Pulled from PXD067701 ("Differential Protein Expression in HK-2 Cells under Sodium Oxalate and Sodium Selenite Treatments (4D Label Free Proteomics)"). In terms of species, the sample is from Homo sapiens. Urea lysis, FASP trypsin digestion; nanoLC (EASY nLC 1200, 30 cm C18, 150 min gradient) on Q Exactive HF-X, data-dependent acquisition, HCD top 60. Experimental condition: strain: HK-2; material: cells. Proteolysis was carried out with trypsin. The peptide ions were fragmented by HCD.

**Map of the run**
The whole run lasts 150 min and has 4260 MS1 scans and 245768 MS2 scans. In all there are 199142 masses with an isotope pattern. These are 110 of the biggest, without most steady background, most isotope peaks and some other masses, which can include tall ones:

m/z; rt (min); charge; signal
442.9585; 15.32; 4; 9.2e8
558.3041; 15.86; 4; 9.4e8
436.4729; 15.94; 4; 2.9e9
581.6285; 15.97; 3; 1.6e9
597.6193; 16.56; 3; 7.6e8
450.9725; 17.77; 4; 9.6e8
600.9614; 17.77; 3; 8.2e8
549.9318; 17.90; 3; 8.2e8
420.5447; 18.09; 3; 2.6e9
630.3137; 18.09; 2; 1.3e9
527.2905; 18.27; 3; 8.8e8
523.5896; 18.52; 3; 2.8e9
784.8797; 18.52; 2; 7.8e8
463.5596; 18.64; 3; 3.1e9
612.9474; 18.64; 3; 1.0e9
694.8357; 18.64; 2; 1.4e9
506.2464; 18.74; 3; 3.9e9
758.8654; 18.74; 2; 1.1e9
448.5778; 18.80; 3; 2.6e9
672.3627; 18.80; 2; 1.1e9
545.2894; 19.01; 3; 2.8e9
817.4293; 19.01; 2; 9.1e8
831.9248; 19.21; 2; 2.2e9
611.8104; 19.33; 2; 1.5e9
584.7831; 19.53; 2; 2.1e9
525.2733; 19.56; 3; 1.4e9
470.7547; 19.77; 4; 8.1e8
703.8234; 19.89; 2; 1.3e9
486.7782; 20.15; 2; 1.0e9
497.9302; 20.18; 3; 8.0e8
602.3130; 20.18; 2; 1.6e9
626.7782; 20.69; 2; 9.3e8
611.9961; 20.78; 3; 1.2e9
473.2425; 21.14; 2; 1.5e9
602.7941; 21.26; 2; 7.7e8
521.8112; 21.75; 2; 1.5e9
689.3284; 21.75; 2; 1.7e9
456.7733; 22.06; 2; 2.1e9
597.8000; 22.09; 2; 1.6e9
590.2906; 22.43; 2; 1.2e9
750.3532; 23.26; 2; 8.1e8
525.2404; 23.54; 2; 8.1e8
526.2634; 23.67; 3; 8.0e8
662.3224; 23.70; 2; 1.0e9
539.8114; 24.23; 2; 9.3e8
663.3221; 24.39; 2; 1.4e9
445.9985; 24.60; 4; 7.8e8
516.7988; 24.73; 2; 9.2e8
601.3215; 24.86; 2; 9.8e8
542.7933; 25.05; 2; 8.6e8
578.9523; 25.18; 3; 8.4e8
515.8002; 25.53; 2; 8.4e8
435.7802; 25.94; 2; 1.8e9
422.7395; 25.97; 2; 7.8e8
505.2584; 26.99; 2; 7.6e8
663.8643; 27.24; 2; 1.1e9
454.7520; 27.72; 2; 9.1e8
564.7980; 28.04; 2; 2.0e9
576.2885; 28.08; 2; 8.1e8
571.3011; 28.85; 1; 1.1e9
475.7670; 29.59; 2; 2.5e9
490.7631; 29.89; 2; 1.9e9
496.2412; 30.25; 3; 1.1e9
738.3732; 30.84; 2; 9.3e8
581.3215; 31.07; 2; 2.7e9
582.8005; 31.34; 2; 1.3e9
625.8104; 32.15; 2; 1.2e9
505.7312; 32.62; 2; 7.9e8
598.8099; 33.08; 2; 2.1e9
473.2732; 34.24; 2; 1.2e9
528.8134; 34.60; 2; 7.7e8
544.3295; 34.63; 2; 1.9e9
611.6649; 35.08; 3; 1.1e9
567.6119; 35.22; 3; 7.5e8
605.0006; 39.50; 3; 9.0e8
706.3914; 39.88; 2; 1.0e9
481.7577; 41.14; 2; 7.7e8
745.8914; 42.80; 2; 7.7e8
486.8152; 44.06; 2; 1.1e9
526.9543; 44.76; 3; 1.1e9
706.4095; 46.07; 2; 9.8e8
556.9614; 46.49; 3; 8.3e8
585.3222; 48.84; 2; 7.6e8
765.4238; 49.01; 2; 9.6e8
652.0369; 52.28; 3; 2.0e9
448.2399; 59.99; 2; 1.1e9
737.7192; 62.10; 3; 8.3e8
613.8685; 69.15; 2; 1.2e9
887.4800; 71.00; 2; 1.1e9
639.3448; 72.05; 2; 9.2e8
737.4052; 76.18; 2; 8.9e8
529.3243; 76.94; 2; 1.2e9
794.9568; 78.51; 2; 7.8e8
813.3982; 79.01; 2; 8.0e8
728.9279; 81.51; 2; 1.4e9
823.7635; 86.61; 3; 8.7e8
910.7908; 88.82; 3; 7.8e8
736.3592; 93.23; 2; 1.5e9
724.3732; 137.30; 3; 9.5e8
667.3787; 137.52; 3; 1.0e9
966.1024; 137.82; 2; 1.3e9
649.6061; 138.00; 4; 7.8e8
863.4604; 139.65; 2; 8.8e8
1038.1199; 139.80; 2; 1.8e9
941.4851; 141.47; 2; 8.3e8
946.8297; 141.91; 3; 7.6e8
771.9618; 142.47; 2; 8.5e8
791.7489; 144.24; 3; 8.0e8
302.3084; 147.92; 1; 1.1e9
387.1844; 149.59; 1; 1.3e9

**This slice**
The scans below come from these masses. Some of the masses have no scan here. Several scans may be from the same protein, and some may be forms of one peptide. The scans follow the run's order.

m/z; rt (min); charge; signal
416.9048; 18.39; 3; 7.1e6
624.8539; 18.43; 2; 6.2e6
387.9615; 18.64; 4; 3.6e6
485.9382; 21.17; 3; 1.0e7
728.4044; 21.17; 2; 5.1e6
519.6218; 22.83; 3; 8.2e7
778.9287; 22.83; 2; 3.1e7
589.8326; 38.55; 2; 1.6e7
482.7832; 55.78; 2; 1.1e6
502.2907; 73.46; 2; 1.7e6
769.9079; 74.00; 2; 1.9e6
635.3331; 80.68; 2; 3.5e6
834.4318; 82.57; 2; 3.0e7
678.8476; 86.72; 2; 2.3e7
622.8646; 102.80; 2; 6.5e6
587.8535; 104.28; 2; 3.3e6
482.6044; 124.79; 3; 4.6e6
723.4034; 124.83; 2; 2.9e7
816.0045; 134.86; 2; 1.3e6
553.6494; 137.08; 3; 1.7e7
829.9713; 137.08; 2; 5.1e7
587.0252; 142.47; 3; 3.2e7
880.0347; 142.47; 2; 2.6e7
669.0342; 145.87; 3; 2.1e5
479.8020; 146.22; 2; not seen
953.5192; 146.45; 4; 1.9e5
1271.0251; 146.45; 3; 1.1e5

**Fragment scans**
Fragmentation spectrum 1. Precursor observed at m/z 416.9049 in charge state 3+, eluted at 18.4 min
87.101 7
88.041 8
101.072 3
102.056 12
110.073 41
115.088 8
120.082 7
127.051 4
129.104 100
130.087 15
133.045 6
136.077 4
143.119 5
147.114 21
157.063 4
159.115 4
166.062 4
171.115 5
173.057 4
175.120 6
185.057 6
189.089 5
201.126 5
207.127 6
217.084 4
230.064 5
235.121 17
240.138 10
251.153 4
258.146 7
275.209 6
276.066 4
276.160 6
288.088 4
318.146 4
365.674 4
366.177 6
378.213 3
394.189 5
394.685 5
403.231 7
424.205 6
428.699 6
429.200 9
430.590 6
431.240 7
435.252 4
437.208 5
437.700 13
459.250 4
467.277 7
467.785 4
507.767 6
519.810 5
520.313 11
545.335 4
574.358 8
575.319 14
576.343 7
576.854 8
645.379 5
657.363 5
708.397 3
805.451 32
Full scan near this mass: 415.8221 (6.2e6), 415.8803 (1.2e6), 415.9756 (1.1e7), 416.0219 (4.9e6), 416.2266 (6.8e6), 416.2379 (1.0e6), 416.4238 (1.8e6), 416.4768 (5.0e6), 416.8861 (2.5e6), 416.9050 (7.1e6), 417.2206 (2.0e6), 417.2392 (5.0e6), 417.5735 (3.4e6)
Marked peaks: {"Imm-E": 102.056, "y1-H2O": 129.104, "y1-NH3": 130.087, "Imm-Y": 136.077, "y1": 147.114, "a2": 159.115, "y2-H2O": 258.146, "y2": 276.160, "int PYG": 318.146, "y7 2+": 403.231, "y8 2+": 467.277, "y5": 545.335, "y10 2+": 575.319, "y6": 708.397, "y7": 805.451}
Proposed sequence: VSEKPYGIVEK [very strong, 99%]
From: NADH dehydrogenase [ubiquinone] 1 beta subcomplex subunit 6 (NDUFB6, O95139)

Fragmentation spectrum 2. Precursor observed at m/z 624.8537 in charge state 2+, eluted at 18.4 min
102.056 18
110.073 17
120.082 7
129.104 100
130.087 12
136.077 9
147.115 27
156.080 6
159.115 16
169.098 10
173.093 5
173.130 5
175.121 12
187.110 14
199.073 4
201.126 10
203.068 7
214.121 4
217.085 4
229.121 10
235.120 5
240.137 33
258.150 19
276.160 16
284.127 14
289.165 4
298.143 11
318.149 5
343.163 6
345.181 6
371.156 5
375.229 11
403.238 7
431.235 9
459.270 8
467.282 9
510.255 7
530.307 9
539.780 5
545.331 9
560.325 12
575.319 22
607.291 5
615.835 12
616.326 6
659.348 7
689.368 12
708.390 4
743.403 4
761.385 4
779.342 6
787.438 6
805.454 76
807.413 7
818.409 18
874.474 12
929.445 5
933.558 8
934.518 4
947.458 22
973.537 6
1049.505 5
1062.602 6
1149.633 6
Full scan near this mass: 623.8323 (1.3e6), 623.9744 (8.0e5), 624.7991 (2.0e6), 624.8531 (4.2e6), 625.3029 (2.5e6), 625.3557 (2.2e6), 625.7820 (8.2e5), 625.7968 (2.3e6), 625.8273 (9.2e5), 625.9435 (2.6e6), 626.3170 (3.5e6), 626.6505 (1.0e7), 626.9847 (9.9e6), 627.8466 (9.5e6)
The same neutral mass as scan 1, at another charge and at about the same time. Shared peaks include scan 1's y1, y2, y5, y6, y7, y7 2+, y8 2+ and y10 2+.
Marked peaks: {"Imm-E": 102.056, "y1-H2O": 129.104, "y1-NH3": 130.087, "Imm-Y": 136.077, "y1": 147.115, "a2": 159.115, "b2-H2O": 169.098, "b2": 187.110, "int SE-H2O": 199.073, "int VE-CO": 201.126, "int SE": 217.085, "int VE": 229.121, "y2-H2O": 258.150, "y2": 276.160, "b3-H2O": 298.143, "int PYG": 318.149, "int SEK": 345.181, "y3": 375.229, "y7 2+": 403.238, "int PYGI": 431.235, "y8 2+": 467.282, "int PYGIV": 530.307, "y5": 545.331, "y10 2+": 575.319, "p-H2O 2+": 615.835, "p-NH3 2+": 616.326, "int PYGIVE": 659.348, "y6": 708.390, "b7": 761.385, "y7-H2O": 787.438, "y7": 805.454, "b8": 874.474, "y8": 933.558, "b9": 973.537, "y9": 1062.602, "y10": 1149.633}
Proposed sequence: VSEKPYGIVEK [very strong, 99%]
From: NADH dehydrogenase [ubiquinone] 1 beta subcomplex subunit 6 (NDUFB6, O95139)

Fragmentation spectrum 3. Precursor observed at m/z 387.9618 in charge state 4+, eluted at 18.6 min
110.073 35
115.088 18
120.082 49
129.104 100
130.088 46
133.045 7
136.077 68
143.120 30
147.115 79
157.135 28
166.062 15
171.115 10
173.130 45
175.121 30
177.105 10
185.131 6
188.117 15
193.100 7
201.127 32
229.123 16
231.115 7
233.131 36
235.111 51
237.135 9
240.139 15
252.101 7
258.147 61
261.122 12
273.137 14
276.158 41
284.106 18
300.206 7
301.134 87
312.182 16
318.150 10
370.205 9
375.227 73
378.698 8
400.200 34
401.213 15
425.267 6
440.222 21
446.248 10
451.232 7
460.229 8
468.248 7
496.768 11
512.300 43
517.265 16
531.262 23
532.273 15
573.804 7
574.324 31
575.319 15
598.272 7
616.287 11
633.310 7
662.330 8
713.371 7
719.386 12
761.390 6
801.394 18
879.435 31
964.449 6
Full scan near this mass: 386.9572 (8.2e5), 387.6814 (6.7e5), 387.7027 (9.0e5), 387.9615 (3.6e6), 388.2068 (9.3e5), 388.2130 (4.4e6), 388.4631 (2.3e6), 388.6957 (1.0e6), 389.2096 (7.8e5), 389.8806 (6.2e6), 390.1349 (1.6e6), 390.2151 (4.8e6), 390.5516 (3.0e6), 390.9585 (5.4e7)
Against scan 1, the neutral mass is about 300.13 Da heavier. The peaks in common include that scan's y1, y2 and y10 2+.
Marked peaks: {"Imm-H": 110.073, "y1-H2O": 129.104, "y1-NH3": 130.088, "Imm-Y": 136.077, "int GI-CO": 143.120, "y1": 147.115, "int GI": 171.115, "y3 2+": 188.117, "int VE-CO": 201.127, "int VE": 229.123, "int HV": 237.135, "y2-H2O": 258.147, "a2": 273.137, "y2": 276.158, "b2": 301.134, "int PYG": 318.150, "y3": 375.227, "b3": 400.200, "int KPYG": 446.248, "b12 3+": 468.248, "b9 2+": 531.262, "y10 2+": 575.319, "b5-H2O": 598.272, "b5": 616.287}
Proposed sequence: YHVSEKPYGIVEK [very strong, 99%]
From: NADH dehydrogenase [ubiquinone] 1 beta subcomplex subunit 6 (NDUFB6, O95139)

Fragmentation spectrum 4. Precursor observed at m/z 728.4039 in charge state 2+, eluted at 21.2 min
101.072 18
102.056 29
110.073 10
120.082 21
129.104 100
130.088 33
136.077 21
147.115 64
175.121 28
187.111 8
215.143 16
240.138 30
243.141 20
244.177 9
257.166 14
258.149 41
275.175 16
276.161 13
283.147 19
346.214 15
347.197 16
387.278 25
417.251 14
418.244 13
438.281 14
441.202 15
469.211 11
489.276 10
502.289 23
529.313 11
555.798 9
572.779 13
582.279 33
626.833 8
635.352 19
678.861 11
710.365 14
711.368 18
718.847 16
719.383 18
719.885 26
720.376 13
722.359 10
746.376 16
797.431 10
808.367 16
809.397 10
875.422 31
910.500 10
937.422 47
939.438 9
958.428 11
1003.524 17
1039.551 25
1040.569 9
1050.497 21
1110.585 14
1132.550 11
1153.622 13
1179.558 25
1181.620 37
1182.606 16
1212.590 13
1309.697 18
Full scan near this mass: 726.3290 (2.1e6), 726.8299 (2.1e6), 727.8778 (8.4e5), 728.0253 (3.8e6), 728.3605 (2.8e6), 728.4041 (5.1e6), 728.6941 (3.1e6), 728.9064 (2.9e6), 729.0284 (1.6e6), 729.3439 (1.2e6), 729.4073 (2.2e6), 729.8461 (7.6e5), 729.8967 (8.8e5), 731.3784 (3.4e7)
Marked peaks: {"Imm-Q": 101.072, "Imm-E": 102.056, "y1-H2O": 129.104, "y1-NH3": 130.088, "y1": 147.115, "b2": 187.111, "y2-H2O": 257.166, "y2-NH3": 258.149, "y2": 275.175, "y3": 346.214, "y4": 417.251, "y9 2+": 529.313, "b10 2+": 555.798, "y11-NH3 2+": 626.833, "y11 2+": 635.352, "y12 2+": 678.861, "p-H2O 2+": 719.383, "p-NH3 2+": 719.885, "b7": 797.431, "b8": 910.500, "b9": 1039.551, "y9-NH3": 1040.569, "b10": 1110.585, "b11": 1181.620, "b12": 1309.697}
Proposed sequence: VSPDRLELEAAQK [very strong, 99%]
From: Importin subunit beta-1 (KPNB1, Q14974)

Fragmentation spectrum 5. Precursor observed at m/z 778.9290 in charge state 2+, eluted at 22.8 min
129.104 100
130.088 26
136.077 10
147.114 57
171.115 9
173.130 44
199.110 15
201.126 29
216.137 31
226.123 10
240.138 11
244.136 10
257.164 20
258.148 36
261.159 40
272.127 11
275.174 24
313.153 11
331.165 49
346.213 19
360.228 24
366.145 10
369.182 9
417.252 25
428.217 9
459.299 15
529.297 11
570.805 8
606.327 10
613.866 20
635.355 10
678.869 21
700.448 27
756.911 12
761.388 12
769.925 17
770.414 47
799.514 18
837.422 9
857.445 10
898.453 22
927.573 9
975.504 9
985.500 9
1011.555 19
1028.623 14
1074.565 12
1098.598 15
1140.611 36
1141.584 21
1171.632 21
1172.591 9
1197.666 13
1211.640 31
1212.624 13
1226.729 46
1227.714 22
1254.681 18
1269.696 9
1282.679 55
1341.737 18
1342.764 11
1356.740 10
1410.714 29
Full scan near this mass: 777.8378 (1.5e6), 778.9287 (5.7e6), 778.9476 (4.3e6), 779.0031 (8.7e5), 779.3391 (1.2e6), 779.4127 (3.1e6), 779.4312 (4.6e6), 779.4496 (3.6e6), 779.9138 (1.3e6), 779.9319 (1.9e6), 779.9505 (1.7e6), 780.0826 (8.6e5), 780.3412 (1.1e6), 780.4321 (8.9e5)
Relative to scan 4, the neutral mass is about 101.05 Da heavier. The peaks in common include that scan's y1, y2, y3, y4, y11 2+ and y12 2+. Shifted by that mass, divided by the ion's charge: scan 4's b8 to 1011.555 (b9 here), b9 to 1140.611 (b10 here), b10 to 1211.640 (b11 here), b10 2+ to 606.327 (b11 2+ here), b11 to 1282.679 (b12 here).
Marked peaks: {"y1-H2O": 129.104, "y1-NH3": 130.088, "y1": 147.114, "a2": 173.130, "b2": 201.126, "y2-H2O": 257.164, "y2-NH3": 258.148, "int EAA": 272.127, "y2": 275.174, "y3": 346.213, "y4": 417.252, "b10 2+": 570.805, "b11 2+": 606.327, "y11 2+": 635.355, "y12 2+": 678.869, "p-H2O 2+": 769.925, "p-NH3 2+": 770.414, "b9": 1011.555, "b10": 1140.611, "b11": 1211.640, "a12": 1254.681, "y11": 1269.696, "b12": 1282.679, "y12": 1356.740}
Proposed sequence: TVSPDRLELEAAQK [very strong, 99%]
From: Importin subunit beta-1 (KPNB1, Q14974)

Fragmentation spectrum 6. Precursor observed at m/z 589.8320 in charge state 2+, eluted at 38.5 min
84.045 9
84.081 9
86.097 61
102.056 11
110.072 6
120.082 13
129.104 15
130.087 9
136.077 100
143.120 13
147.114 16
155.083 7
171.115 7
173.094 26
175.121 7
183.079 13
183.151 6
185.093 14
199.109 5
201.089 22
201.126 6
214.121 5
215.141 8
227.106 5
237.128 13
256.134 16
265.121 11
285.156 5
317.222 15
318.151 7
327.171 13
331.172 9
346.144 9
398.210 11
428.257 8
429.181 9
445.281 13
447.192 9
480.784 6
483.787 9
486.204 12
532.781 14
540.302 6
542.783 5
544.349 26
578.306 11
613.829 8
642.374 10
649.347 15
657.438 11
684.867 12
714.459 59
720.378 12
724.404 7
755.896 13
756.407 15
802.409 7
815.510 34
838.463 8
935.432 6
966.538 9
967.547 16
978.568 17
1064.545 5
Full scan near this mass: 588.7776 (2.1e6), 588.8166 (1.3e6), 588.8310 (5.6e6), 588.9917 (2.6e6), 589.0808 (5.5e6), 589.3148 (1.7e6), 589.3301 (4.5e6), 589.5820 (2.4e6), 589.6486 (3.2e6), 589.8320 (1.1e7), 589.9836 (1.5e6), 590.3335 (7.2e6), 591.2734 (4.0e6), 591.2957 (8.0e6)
Marked peaks: {"Imm-E-H2O": 84.045, "Imm-K-NH3": 84.081, "Imm-L/I": 86.097, "a1": 102.056, "y1-H2O": 129.104, "y1-NH3": 130.087, "Imm-Y": 136.077, "int GI-CO": 143.120, "y1": 147.114, "int GI": 171.115, "a2": 173.094, "b2-H2O": 183.079, "b2": 201.089, "int YT-CO": 237.128, "int YT": 265.121, "int VQG": 285.156, "y3": 317.222, "b3-H2O": 346.144, "y4-NH3": 428.257, "y4": 445.281, "b4-H2O": 447.192, "y9-H2O 2+": 480.784, "y5": 544.349, "y6": 657.438, "y7": 714.459, "y8": 815.510, "y9": 978.568}
Proposed sequence: EAYTGIVQGLK [very strong, 99%]
From: Importin subunit beta-1 (KPNB1, Q14974)

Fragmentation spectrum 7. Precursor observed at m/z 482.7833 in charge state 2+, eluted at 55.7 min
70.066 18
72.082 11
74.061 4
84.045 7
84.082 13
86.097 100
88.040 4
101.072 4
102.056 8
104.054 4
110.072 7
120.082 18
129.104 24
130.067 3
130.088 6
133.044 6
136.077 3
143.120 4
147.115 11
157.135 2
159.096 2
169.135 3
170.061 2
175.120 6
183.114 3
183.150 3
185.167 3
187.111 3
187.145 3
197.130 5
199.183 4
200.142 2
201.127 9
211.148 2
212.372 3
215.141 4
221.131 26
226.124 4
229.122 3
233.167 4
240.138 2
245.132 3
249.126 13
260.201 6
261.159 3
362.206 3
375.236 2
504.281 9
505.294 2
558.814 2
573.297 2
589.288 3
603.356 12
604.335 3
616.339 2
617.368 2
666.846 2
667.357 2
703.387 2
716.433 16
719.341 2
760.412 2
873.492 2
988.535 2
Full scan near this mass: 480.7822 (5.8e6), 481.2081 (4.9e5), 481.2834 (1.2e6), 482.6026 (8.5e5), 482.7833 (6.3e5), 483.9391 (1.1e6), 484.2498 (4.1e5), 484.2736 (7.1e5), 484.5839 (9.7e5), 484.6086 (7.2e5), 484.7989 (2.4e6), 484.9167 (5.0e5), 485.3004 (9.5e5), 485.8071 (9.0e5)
Marked peaks: {"Imm-V": 72.082, "a1": 74.061, "Imm-E-H2O": 84.045, "Imm-L/I": 86.097, "Imm-E": 102.056, "Imm-F": 120.082, "y1": 175.120, "a2": 221.131, "int FL-CO": 233.167, "b2": 249.126, "int FL": 261.159, "b3": 362.206, "y3": 375.236, "y4": 504.281, "y5": 603.356, "y6": 716.433}
Proposed sequence: TFLVELSR [very strong, 98%]
From: Importin subunit beta-1 (KPNB1, Q14974)

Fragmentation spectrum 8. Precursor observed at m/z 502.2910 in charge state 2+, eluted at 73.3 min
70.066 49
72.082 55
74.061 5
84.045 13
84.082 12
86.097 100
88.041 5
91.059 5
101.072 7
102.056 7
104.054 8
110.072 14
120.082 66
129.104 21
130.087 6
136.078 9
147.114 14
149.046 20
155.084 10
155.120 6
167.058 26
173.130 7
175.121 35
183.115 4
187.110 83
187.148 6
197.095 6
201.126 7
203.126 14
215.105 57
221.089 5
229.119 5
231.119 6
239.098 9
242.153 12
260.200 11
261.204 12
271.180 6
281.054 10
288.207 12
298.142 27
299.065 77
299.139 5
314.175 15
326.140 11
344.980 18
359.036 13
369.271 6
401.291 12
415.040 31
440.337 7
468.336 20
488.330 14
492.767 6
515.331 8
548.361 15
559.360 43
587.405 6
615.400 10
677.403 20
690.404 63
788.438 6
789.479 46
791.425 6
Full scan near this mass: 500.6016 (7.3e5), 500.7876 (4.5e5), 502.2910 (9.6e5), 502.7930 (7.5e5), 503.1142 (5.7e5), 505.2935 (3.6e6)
Marked peaks: {"Imm-V": 72.082, "Imm-L/I": 86.097, "a1": 88.041, "Imm-M": 104.054, "int SL-CO": 173.130, "y1": 175.121, "int SL-H2O": 183.115, "a2": 187.110, "b2-H2O": 197.095, "int SL": 201.126, "b2": 215.105, "int VM": 231.119, "y2-NH3": 271.180, "y2": 288.207, "b3": 314.175, "y3": 401.291, "y4": 488.330, "y5": 559.360, "y6": 690.404, "y7": 789.479}
Proposed sequence: DVVMASLLR [very strong, 99%]
From: Importin subunit beta-1 (KPNB1, Q14974)

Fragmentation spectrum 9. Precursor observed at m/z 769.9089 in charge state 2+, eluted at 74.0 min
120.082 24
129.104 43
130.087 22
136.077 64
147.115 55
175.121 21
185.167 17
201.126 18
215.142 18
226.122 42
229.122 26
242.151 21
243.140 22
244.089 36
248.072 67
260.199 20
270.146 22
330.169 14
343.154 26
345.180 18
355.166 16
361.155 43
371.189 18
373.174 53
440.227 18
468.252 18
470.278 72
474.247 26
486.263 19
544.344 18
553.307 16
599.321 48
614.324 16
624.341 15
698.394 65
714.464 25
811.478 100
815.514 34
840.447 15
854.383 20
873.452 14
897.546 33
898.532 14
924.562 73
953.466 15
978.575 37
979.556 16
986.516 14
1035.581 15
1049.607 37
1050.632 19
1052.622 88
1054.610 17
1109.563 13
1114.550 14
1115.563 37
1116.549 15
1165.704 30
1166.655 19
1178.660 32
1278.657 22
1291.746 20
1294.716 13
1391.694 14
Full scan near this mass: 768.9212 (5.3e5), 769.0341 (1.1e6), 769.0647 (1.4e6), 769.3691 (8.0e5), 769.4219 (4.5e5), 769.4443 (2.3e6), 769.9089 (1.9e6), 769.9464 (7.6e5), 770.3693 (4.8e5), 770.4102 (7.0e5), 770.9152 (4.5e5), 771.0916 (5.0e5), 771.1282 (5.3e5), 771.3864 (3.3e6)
Compared with scan 6, this peptide measures about 360.15 Da heavier. The peaks in common include that scan's y1, y5, y7, y8 and y9.
Marked peaks: {"y1-H2O": 129.104, "y1-NH3": 130.087, "Imm-Y": 136.077, "y1": 147.115, "b2": 248.072, "y2": 260.199, "b3-H2O": 343.154, "b3": 361.155, "y5": 544.344, "y7": 714.464, "y8": 815.514, "y9": 978.575, "y10": 1049.607, "y11": 1178.660, "y12": 1291.746}
Proposed sequence: SC(cam)LEAYTGIVQGLK [very strong, 99%]
From: Importin subunit beta-1 (KPNB1, Q14974)

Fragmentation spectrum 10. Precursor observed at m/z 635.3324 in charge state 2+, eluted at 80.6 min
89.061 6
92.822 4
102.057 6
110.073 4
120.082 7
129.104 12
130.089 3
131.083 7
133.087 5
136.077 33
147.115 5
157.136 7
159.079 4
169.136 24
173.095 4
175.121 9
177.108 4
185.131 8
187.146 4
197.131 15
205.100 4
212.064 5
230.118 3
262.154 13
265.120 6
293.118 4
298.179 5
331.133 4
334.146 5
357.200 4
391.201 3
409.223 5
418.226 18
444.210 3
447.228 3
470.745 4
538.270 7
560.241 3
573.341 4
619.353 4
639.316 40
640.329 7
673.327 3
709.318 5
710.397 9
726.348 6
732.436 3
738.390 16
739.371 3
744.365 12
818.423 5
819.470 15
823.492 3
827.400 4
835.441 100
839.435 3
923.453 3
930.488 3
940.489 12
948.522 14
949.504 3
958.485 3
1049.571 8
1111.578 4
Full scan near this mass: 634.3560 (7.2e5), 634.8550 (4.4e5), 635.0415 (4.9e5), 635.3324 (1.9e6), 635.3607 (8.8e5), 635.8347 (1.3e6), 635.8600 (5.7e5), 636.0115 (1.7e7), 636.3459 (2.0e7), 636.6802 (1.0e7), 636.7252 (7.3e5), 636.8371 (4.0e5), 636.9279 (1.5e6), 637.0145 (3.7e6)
Marked peaks: {"Imm-E": 102.057, "y1-H2O": 129.104, "y1-NH3": 130.089, "a2": 131.083, "Imm-Y": 136.077, "y1": 147.115, "b2": 159.079, "y5": 619.353, "y6": 732.436, "y7": 819.470, "y8-H2O": 930.488, "y8": 948.522, "y9": 1111.578}
Proposed sequence: SAYESLMEIVK [strong, 95%]
From: Importin subunit beta-1 (KPNB1, Q14974)

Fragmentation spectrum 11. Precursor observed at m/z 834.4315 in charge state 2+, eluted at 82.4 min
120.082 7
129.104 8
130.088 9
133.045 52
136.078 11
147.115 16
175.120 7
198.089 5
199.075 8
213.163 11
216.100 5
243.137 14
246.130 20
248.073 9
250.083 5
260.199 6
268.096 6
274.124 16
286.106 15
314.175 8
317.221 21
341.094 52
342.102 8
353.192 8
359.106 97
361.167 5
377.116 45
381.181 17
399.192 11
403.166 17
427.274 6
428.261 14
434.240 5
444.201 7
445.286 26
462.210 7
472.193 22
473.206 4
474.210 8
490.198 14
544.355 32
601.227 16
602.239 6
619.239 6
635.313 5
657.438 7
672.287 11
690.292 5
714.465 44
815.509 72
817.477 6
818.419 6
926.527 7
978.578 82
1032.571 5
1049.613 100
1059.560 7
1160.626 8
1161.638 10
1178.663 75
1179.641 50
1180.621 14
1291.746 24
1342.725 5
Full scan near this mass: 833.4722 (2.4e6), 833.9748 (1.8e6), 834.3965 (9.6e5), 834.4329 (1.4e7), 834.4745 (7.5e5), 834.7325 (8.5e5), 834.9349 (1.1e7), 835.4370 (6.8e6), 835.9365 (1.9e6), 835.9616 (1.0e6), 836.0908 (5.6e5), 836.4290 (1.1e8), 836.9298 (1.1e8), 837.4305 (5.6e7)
Relative to scan 9, this peptide measures about 129.05 Da heavier. Recurring here: scan 9's y2, y5, y7, y8, y9, y10, y11 and y12. Moved by the same mass: scan 9's b2 to 377.116 (b3 here), b3 to 490.198 (b4 here).
Marked peaks: {"y1-H2O": 129.104, "y1-NH3": 130.088, "Imm-C(cam)": 133.045, "Imm-Y": 136.078, "y1": 147.115, "b2-H2O": 199.075, "int IV": 213.163, "int LE": 243.137, "int C(cam)L-CO": 246.130, "int SC(cam)": 248.073, "y2": 260.199, "int C(cam)L": 274.124, "int LEA": 314.175, "y3": 317.221, "b3-H2O": 359.106, "b3": 377.116, "y4-H2O": 427.274, "y4-NH3": 428.261, "y4": 445.286, "a4": 462.210, "b4-H2O": 472.193, "int C(cam)LEA": 474.210, "b4": 490.198, "y5": 544.355, "b5-H2O": 601.227, "b5": 619.239, "y6": 657.438, "b6-H2O": 672.287, "b6": 690.292, "y7": 714.465, "y8": 815.509, "y9": 978.578, "y10-NH3": 1032.571, "y10": 1049.613, "y11-H2O": 1160.626, "y11-NH3": 1161.638, "y11": 1178.663, "y12": 1291.746}
Proposed sequence: ESC(cam)LEAYTGIVQGLK [very strong, 99%]
From: Importin subunit beta-1 (KPNB1, Q14974)

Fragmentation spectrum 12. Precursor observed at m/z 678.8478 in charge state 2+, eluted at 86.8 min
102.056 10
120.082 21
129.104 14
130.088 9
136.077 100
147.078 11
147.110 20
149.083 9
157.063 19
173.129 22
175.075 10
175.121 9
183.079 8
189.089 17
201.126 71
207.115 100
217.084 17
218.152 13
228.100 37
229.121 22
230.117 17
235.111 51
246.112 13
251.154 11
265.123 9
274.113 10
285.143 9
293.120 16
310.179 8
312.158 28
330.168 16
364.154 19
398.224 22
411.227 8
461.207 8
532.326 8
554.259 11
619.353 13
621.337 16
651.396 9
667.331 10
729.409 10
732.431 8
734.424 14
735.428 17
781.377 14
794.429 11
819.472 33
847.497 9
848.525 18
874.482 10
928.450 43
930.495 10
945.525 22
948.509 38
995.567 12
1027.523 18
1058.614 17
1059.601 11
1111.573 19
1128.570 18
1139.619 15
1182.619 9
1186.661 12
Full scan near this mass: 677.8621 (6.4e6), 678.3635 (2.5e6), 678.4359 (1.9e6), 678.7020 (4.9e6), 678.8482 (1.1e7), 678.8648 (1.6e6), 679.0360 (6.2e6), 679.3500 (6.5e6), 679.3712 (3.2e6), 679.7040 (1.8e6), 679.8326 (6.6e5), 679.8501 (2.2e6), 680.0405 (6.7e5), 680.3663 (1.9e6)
Compared with scan 10, this peptide measures about 87.03 Da heavier. Recurring here: that scan's y5, y6, y7, y8 and y9. Moved by the same mass: that scan's b2 to 246.112 (b3 here).
Marked peaks: {"Imm-E": 102.056, "y1-H2O": 129.104, "y1-NH3": 130.088, "Imm-Y": 136.077, "a2": 147.078, "b2-H2O": 157.063, "b2": 175.075, "b3-H2O": 228.100, "b3": 246.112, "int ESL-H2O": 312.158, "int ESL": 330.168, "int AYE": 364.154, "int ESLM": 461.207, "y5": 619.353, "y6": 732.431, "y7": 819.472, "y8-H2O": 930.495, "y8": 948.509, "y9": 1111.573, "y10": 1182.619}
Proposed sequence: SSAYESLMEIVK [very strong, 99%]
From: Importin subunit beta-1 (KPNB1, Q14974)

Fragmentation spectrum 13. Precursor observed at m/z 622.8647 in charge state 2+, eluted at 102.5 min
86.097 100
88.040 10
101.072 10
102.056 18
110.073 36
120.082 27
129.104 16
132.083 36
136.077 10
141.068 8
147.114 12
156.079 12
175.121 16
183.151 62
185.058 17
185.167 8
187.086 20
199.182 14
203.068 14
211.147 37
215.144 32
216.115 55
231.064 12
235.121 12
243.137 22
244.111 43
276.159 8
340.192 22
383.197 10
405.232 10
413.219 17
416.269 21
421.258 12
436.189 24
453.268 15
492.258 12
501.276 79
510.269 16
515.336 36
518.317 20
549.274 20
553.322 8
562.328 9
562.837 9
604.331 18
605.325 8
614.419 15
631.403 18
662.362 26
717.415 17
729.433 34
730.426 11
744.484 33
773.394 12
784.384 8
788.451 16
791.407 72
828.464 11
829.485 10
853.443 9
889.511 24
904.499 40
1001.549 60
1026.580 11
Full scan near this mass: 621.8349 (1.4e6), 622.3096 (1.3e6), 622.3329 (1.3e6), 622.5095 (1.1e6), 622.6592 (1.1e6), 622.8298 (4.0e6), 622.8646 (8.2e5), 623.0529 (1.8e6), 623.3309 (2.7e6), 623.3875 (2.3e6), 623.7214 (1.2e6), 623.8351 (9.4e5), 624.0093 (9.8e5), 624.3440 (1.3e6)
Marked peaks: {"Imm-L/I": 86.097, "Imm-Q": 101.072, "a1": 102.056, "y1": 175.121, "a2": 215.144, "b2": 243.137, "y5": 604.331, "y6": 717.415, "y7": 788.451, "y8": 889.511}
Proposed sequence: EILTAIIQGMR [moderate, 75%] or other [very weak, 25%]
From: Importin subunit beta-1 (KPNB1, Q14974), if the peptide is right

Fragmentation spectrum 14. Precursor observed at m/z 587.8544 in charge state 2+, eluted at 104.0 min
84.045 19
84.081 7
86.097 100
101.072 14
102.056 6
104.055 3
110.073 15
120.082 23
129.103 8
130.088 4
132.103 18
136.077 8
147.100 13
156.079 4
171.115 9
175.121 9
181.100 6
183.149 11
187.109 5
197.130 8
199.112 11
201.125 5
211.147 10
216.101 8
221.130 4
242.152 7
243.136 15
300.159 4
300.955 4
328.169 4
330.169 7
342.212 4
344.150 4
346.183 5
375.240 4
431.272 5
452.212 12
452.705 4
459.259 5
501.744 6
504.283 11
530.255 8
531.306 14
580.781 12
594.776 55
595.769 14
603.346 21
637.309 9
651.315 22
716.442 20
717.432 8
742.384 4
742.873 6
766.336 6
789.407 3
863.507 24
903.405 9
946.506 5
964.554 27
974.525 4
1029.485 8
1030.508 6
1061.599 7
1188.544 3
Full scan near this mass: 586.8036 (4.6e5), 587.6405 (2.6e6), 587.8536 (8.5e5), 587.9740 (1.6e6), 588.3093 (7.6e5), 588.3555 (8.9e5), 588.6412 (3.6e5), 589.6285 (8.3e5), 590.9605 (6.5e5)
Against scan 7, the neutral mass is about 210.14 Da heavier. Shared peaks include that scan's y1, y3, y4, y5 and y6. Shifted by that mass: scan 7's b2 to 459.259 (b4 here).
Marked peaks: {"Imm-E-H2O": 84.045, "Imm-L/I": 86.097, "Imm-E": 102.056, "Imm-F": 120.082, "y1": 175.121, "a2": 183.149, "b2": 211.147, "int PTF-H2O": 328.169, "int ELS": 330.169, "int PTF": 346.183, "y3": 375.240, "a4": 431.272, "b4": 459.259, "y4": 504.283, "y9 2+": 531.306, "y5": 603.346, "y6": 716.442, "y7": 863.507, "y8": 964.554, "y9": 1061.599}
Proposed sequence: LPTFLVELSR [very strong, 99%]
From: Importin subunit beta-1 (KPNB1, Q14974)

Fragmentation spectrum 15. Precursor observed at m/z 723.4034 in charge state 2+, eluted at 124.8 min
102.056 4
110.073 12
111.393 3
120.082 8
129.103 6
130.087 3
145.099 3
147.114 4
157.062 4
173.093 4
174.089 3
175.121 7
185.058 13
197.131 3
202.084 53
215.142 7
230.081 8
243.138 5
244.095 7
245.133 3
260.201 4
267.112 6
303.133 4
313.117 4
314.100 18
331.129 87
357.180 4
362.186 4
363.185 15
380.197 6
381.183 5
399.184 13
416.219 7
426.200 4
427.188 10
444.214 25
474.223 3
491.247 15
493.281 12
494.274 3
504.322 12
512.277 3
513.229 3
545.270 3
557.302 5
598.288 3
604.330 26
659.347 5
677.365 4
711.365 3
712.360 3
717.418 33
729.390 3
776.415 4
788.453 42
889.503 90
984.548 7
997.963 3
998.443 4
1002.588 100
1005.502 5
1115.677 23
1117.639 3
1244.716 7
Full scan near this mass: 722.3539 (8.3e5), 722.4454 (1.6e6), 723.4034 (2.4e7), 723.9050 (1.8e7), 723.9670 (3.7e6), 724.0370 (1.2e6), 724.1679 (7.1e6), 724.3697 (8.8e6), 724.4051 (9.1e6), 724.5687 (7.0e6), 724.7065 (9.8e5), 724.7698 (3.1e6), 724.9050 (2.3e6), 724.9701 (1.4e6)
Marked peaks: {"Imm-E": 102.056, "int TA-CO": 145.099, "int TA": 173.093, "a2": 174.089, "y1": 175.121, "b2-NH3": 185.058, "int LT-H2O": 197.131, "b2": 202.084, "int LT": 215.142, "int EI": 243.138, "int NE": 244.095, "a3": 303.133, "b3-H2O": 313.117, "b3-NH3": 314.100, "b3": 331.129, "int NEI": 357.180, "y3": 363.185, "a4": 416.219, "b4-H2O": 426.200, "b4-NH3": 427.188, "b4": 444.214, "y4-NH3": 474.223, "y4": 491.247, "y9-NH3 2+": 493.281, "b5": 557.302, "y5": 604.330, "b7-NH3": 712.360, "y6": 717.418, "b7": 729.390, "y7": 788.453, "y8": 889.503, "y9": 1002.588, "y10": 1115.677, "y11": 1244.716}
Proposed sequence: SNEILTAIIQGMR [very strong, 99%]
From: Importin subunit beta-1 (KPNB1, Q14974)

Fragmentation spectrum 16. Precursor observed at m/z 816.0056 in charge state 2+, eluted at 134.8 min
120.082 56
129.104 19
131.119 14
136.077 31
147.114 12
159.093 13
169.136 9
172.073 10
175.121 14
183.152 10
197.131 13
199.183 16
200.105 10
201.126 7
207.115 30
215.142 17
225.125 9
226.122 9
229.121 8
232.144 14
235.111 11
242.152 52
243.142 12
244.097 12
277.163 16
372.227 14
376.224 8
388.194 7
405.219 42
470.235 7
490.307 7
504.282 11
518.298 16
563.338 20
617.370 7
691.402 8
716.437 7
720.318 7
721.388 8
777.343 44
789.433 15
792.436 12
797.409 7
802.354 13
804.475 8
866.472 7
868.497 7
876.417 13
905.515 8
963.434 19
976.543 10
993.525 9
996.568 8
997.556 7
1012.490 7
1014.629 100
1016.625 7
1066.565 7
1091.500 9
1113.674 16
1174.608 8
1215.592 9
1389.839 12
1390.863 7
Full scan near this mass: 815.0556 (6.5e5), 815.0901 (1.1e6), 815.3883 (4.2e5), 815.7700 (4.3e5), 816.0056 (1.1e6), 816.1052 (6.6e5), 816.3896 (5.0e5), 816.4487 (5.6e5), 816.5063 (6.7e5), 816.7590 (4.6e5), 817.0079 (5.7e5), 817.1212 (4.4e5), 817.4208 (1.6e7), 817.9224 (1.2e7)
Marked peaks: {"y1-H2O": 129.104, "Imm-Y": 136.077, "y1": 147.114, "b2-NH3": 225.125, "b2": 242.152, "int YLV": 376.224, "b3-NH3": 388.194, "b3": 405.219, "a4": 490.307, "int QYLV": 504.282, "b4": 518.298, "b5": 617.370, "y6": 691.402, "y7": 804.475, "y9": 1014.629, "y10": 1113.674, "y12": 1389.839}
Proposed sequence: LQYLVPILTQTLTK [very strong, 99%]
From: Importin subunit beta-1 (KPNB1, Q14974)

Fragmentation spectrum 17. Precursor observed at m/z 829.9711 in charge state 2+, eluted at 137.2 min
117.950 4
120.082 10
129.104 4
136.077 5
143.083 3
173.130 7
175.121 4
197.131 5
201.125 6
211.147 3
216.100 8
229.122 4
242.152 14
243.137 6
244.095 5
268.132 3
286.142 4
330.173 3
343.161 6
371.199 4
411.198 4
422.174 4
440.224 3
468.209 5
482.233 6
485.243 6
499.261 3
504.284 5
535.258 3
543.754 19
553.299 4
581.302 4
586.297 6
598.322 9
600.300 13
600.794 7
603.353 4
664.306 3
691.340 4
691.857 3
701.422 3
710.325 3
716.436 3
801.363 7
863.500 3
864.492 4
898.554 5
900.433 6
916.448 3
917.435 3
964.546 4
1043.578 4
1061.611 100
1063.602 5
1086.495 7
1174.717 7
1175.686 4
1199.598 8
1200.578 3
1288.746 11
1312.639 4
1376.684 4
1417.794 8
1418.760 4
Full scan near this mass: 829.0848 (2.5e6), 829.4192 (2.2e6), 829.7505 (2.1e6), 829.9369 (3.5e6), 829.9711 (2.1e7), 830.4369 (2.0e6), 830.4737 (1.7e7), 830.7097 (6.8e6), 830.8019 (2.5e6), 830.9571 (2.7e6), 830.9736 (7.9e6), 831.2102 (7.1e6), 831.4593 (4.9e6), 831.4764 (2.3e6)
Compared with scan 14, this peptide measures about 484.23 Da heavier. Recurring here: that scan's y1, y4, y5, y6, y7, y8 and y9.
Marked peaks: {"Imm-F": 120.082, "b2": 143.083, "int LS-CO": 173.130, "y1": 175.121, "int LS": 201.125, "int LP": 211.147, "int EN-CO": 216.100, "int VE": 229.122, "b3": 242.152, "int EL": 243.137, "int EN": 244.095, "b4": 371.199, "b5-NH3": 468.209, "b5": 485.243, "y4": 504.284, "b6-NH3": 581.302, "b6": 598.322, "y5": 603.353, "y6": 716.436, "y7": 863.500, "y8": 964.546, "y9": 1061.611, "y10": 1174.717, "y11": 1288.746, "y12": 1417.794}
Proposed sequence: AAVENLPTFLVELSR [very strong, 99%]
From: Importin subunit beta-1 (KPNB1, Q14974)

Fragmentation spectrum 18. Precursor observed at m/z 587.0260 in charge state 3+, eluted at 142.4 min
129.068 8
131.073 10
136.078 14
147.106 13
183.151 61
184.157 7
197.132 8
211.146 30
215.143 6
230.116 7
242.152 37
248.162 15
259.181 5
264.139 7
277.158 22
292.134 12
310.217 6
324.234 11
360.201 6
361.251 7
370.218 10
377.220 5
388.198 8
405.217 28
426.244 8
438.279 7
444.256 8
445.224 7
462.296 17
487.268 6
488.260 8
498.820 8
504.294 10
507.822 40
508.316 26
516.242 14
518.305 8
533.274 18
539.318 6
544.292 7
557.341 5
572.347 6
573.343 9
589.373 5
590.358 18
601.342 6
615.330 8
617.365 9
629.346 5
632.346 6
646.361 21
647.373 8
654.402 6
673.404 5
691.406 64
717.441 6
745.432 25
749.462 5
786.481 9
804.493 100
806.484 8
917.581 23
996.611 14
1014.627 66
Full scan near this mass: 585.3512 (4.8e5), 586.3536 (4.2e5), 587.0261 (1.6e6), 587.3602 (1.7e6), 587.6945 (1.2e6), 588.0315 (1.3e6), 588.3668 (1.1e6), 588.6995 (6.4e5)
Compared with scan 16, the neutral mass is about 128.06 Da heavier. Shared peaks include that scan's y6, y7 and y9. Shifted by that mass: that scan's b2 to 370.218 (b4 here), b3 to 533.274 (b5 here), b4 to 646.361 (b6 here), b5 to 745.432 (b7 here).
Marked peaks: {"b2": 129.068, "Imm-Y": 136.078, "int PI-CO": 183.151, "int VP": 197.132, "int PI": 211.146, "int LT": 215.143, "int TQ": 230.116, "b3": 242.152, "y2": 248.162, "int QY-CO": 264.139, "int YL": 277.158, "int QY": 292.134, "int LVP": 310.217, "int PIL": 324.234, "y3": 361.251, "b4": 370.218, "int LQY": 405.217, "y4": 462.296, "y9-H2O 2+": 498.820, "y9 2+": 507.822, "b5-NH3": 516.242, "int LQYL": 518.305, "b5": 533.274, "y5-H2O": 572.347, "y5": 590.358, "b6-NH3": 629.346, "b6": 646.361, "y6-H2O": 673.404, "y6": 691.406, "a7": 717.441, "b7": 745.432, "y7-H2O": 786.481, "y7": 804.493, "y8": 917.581, "y9-H2O": 996.611, "y9": 1014.627}
Proposed sequence: GALQYLVPILTQTLTK [very strong, 99%]
From: Importin subunit beta-1 (KPNB1, Q14974)

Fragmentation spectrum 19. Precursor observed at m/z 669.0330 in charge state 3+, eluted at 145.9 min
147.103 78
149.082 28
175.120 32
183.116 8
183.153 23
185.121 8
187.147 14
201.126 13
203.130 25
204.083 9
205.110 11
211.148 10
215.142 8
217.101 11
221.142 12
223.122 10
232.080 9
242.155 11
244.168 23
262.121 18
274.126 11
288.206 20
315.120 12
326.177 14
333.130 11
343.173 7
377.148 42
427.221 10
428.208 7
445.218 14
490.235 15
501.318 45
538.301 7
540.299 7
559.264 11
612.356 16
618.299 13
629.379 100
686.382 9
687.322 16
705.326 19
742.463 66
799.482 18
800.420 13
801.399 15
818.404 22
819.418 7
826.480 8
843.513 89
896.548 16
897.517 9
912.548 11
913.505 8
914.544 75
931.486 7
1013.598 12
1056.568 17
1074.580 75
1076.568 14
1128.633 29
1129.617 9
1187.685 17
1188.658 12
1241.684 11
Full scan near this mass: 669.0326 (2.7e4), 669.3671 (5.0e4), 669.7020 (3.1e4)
Marked peaks: {"y1": 175.120, "int SL-H2O": 183.116, "int TL-CO": 187.147, "int SL": 201.126, "int TL": 215.142, "b2": 262.121, "int LC(cam)": 274.126, "y2": 288.206, "b3": 377.148, "b4": 490.235, "y4": 501.318, "y5-NH3": 612.356, "b5": 618.299, "y5": 629.379, "b6-H2O": 687.322, "b6": 705.326, "y6": 742.463, "b7": 818.404, "y7-NH3": 826.480, "y7": 843.513, "y8-H2O": 896.548, "y8-NH3": 897.517, "y8": 914.544, "y9-H2O": 1056.568, "y9": 1074.580}
Proposed sequence: FNDLQSLLC(cam)ATLQNVLR [very strong, 99%]
From: Importin subunit beta-1 (KPNB1, Q14974)

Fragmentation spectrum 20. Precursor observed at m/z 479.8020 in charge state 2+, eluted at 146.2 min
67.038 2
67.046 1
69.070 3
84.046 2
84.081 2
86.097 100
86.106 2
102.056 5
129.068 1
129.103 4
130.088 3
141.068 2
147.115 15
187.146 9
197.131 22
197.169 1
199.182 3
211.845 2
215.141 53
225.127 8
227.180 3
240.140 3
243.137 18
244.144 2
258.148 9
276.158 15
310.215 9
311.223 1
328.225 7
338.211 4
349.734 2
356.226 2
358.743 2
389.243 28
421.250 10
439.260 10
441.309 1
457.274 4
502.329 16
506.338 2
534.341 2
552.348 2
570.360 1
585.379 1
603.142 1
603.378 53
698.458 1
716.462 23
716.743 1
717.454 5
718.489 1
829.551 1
Marked peaks: {"Imm-E-H2O": 84.046, "Imm-K-NH3": 84.081, "Imm-L/I": 86.097, "a1": 102.056, "y1-H2O": 129.103, "y1-NH3": 130.088, "y1": 147.115, "int LI-CO": 199.182, "a2": 215.141, "b2-H2O": 225.127, "int LI": 227.180, "b2": 243.137, "y2-H2O": 258.148, "y2": 276.158, "a3": 328.225, "b3-H2O": 338.211, "y6-H2O 2+": 349.734, "b3": 356.226, "y3": 389.243, "b4-H2O": 439.260, "int LITI": 441.309, "b4": 457.274, "y4": 502.329, "b5-H2O": 552.348, "b5": 570.360, "y5": 603.378, "y6-H2O": 698.458, "y6": 716.462, "y7": 829.551}
Proposed sequence: ELITILEK [very strong, 99%]
From: Importin subunit beta-1 (KPNB1, Q14974)

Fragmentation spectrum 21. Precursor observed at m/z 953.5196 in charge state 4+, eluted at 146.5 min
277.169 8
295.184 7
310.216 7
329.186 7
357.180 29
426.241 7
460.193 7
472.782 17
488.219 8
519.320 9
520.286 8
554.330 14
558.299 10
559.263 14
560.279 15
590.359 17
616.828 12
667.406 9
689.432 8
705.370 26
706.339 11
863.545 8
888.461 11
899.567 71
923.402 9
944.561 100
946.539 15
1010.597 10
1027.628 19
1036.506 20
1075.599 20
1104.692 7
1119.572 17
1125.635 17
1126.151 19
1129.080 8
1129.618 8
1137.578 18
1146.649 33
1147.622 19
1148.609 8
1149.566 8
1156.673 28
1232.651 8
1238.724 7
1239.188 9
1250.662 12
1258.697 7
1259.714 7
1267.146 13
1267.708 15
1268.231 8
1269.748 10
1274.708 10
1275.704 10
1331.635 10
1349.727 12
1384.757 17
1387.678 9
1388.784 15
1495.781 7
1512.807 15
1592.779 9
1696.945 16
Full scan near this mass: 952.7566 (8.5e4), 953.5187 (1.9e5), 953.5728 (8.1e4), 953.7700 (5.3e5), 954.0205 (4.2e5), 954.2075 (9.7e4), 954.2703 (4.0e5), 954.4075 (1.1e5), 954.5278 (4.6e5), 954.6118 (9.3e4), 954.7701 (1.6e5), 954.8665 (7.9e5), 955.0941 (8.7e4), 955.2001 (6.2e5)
Marked peaks: {"int PLV": 310.216, "a4": 329.186, "b4": 357.180, "int PSQL": 426.241, "y8 2+": 472.782, "b5": 488.219, "y4": 520.286, "b6": 559.263, "int PTLIEL": 667.406, "b7": 706.339, "y8": 944.561, "y9": 1075.599, "y20 2+": 1125.635, "y10-NH3": 1129.618, "y10": 1146.649, "b11": 1149.566, "y34 3+": 1232.651, "y22 2+": 1238.724, "y23-NH3 2+": 1258.697, "y11": 1274.708, "y11 M+1": 1275.704, "y15": 1696.945}
Proposed sequence: DAAVMAFGC(cam)ILEGPEPSQLKPLVIQAMPTLIELMK [strong, 90%]
From: Importin subunit beta-1 (KPNB1, Q14974)

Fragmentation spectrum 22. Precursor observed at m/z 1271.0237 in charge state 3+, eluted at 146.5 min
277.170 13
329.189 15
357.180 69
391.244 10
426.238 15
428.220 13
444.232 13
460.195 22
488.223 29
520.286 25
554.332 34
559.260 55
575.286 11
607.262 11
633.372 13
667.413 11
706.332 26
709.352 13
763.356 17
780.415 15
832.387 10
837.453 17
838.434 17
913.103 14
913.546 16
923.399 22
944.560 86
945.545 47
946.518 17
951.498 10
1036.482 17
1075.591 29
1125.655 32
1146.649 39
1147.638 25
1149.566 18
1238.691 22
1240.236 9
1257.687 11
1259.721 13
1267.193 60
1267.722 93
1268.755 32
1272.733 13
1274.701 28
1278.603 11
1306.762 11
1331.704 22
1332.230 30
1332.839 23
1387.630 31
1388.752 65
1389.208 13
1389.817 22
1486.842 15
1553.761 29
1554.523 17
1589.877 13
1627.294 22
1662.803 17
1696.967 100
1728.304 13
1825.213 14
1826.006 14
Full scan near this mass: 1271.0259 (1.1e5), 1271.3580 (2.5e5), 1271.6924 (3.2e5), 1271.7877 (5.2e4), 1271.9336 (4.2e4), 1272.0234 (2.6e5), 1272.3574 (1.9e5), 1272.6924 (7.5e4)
The same neutral mass as scan 21, at another charge and at about the same time. Recurring here: that scan's b11, y4, y8, y9, y10, y11, y15 and y20 2+.
Marked peaks: {"b4": 357.180, "y3": 391.244, "int PSQL": 426.238, "int GC(cam)IL": 444.232, "b5": 488.223, "y4": 520.286, "int PSQLK": 554.332, "b6": 559.260, "y5": 633.372, "int PTLIEL": 667.413, "b7": 706.332, "b8": 763.356, "b9": 923.399, "y8": 944.560, "b10": 1036.482, "y9": 1075.591, "y20 2+": 1125.655, "y10": 1146.649, "b11": 1149.566, "y22 2+": 1238.691, "y11-NH3": 1257.687, "y11": 1274.701, "b12": 1278.603, "y13": 1486.842, "y15": 1696.967}
Proposed sequence: DAAVMAFGC(cam)ILEGPEPSQLKPLVIQAMPTLIELMK [strong, 90%]
From: Importin subunit beta-1 (KPNB1, Q14974)

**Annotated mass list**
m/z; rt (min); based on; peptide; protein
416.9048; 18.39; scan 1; VSEKPYGIVEK; NDUFB6
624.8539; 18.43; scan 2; VSEKPYGIVEK; NDUFB6
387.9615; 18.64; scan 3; YHVSEKPYGIVEK; NDUFB6
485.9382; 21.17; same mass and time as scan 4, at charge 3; VSPDRLELEAAQK; KPNB1
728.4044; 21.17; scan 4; VSPDRLELEAAQK; KPNB1
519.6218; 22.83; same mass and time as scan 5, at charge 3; TVSPDRLELEAAQK; KPNB1
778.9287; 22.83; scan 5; TVSPDRLELEAAQK; KPNB1
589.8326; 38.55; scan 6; EAYTGIVQGLK; KPNB1
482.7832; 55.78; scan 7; TFLVELSR; KPNB1
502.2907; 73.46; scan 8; DVVMASLLR; KPNB1
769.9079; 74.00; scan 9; SC(cam)LEAYTGIVQGLK; KPNB1
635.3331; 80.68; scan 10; SAYESLMEIVK; KPNB1
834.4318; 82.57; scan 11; ESC(cam)LEAYTGIVQGLK; KPNB1
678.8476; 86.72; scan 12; SSAYESLMEIVK; KPNB1
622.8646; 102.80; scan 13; EILTAIIQGMR (uncertain); KPNB1, if the peptide is right
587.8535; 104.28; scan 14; LPTFLVELSR; KPNB1
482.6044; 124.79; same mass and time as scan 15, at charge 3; SNEILTAIIQGMR; KPNB1
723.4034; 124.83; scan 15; SNEILTAIIQGMR; KPNB1
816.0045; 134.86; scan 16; LQYLVPILTQTLTK; KPNB1
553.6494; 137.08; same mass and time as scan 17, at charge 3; AAVENLPTFLVELSR; KPNB1
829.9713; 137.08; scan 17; AAVENLPTFLVELSR; KPNB1
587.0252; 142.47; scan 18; GALQYLVPILTQTLTK; KPNB1
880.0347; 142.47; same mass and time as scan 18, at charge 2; GALQYLVPILTQTLTK; KPNB1
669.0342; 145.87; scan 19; FNDLQSLLC(cam)ATLQNVLR; KPNB1
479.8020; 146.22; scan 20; ELITILEK; KPNB1
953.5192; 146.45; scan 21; DAAVMAFGC(cam)ILEGPEPSQLKPLVIQAMPTLIELMK; KPNB1
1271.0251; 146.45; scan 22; DAAVMAFGC(cam)ILEGPEPSQLKPLVIQAMPTLIELMK; KPNB1

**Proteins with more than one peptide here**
- Scans 1, 2 and 3: 2 peptides of NADH dehydrogenase [ubiquinone] 1 beta subcomplex subunit 6 (NDUFB6, O95139). These scans cover residues 88-100 of its 128 residues.
- Scans 4, 5, 6, 7, 8, 9, 10, 11, 12, 14, 15, 16, 17, 18, 19, 20, 21 and 22: 17 peptides of Importin subunit beta-1 (KPNB1, Q14974). These scans cover residues 2-23, 28-42, 170-182, 317-332, 384-418, 526-537, 577-593, 605-613 and 763-777 of its 876 residues. Scan 13 may belong here too.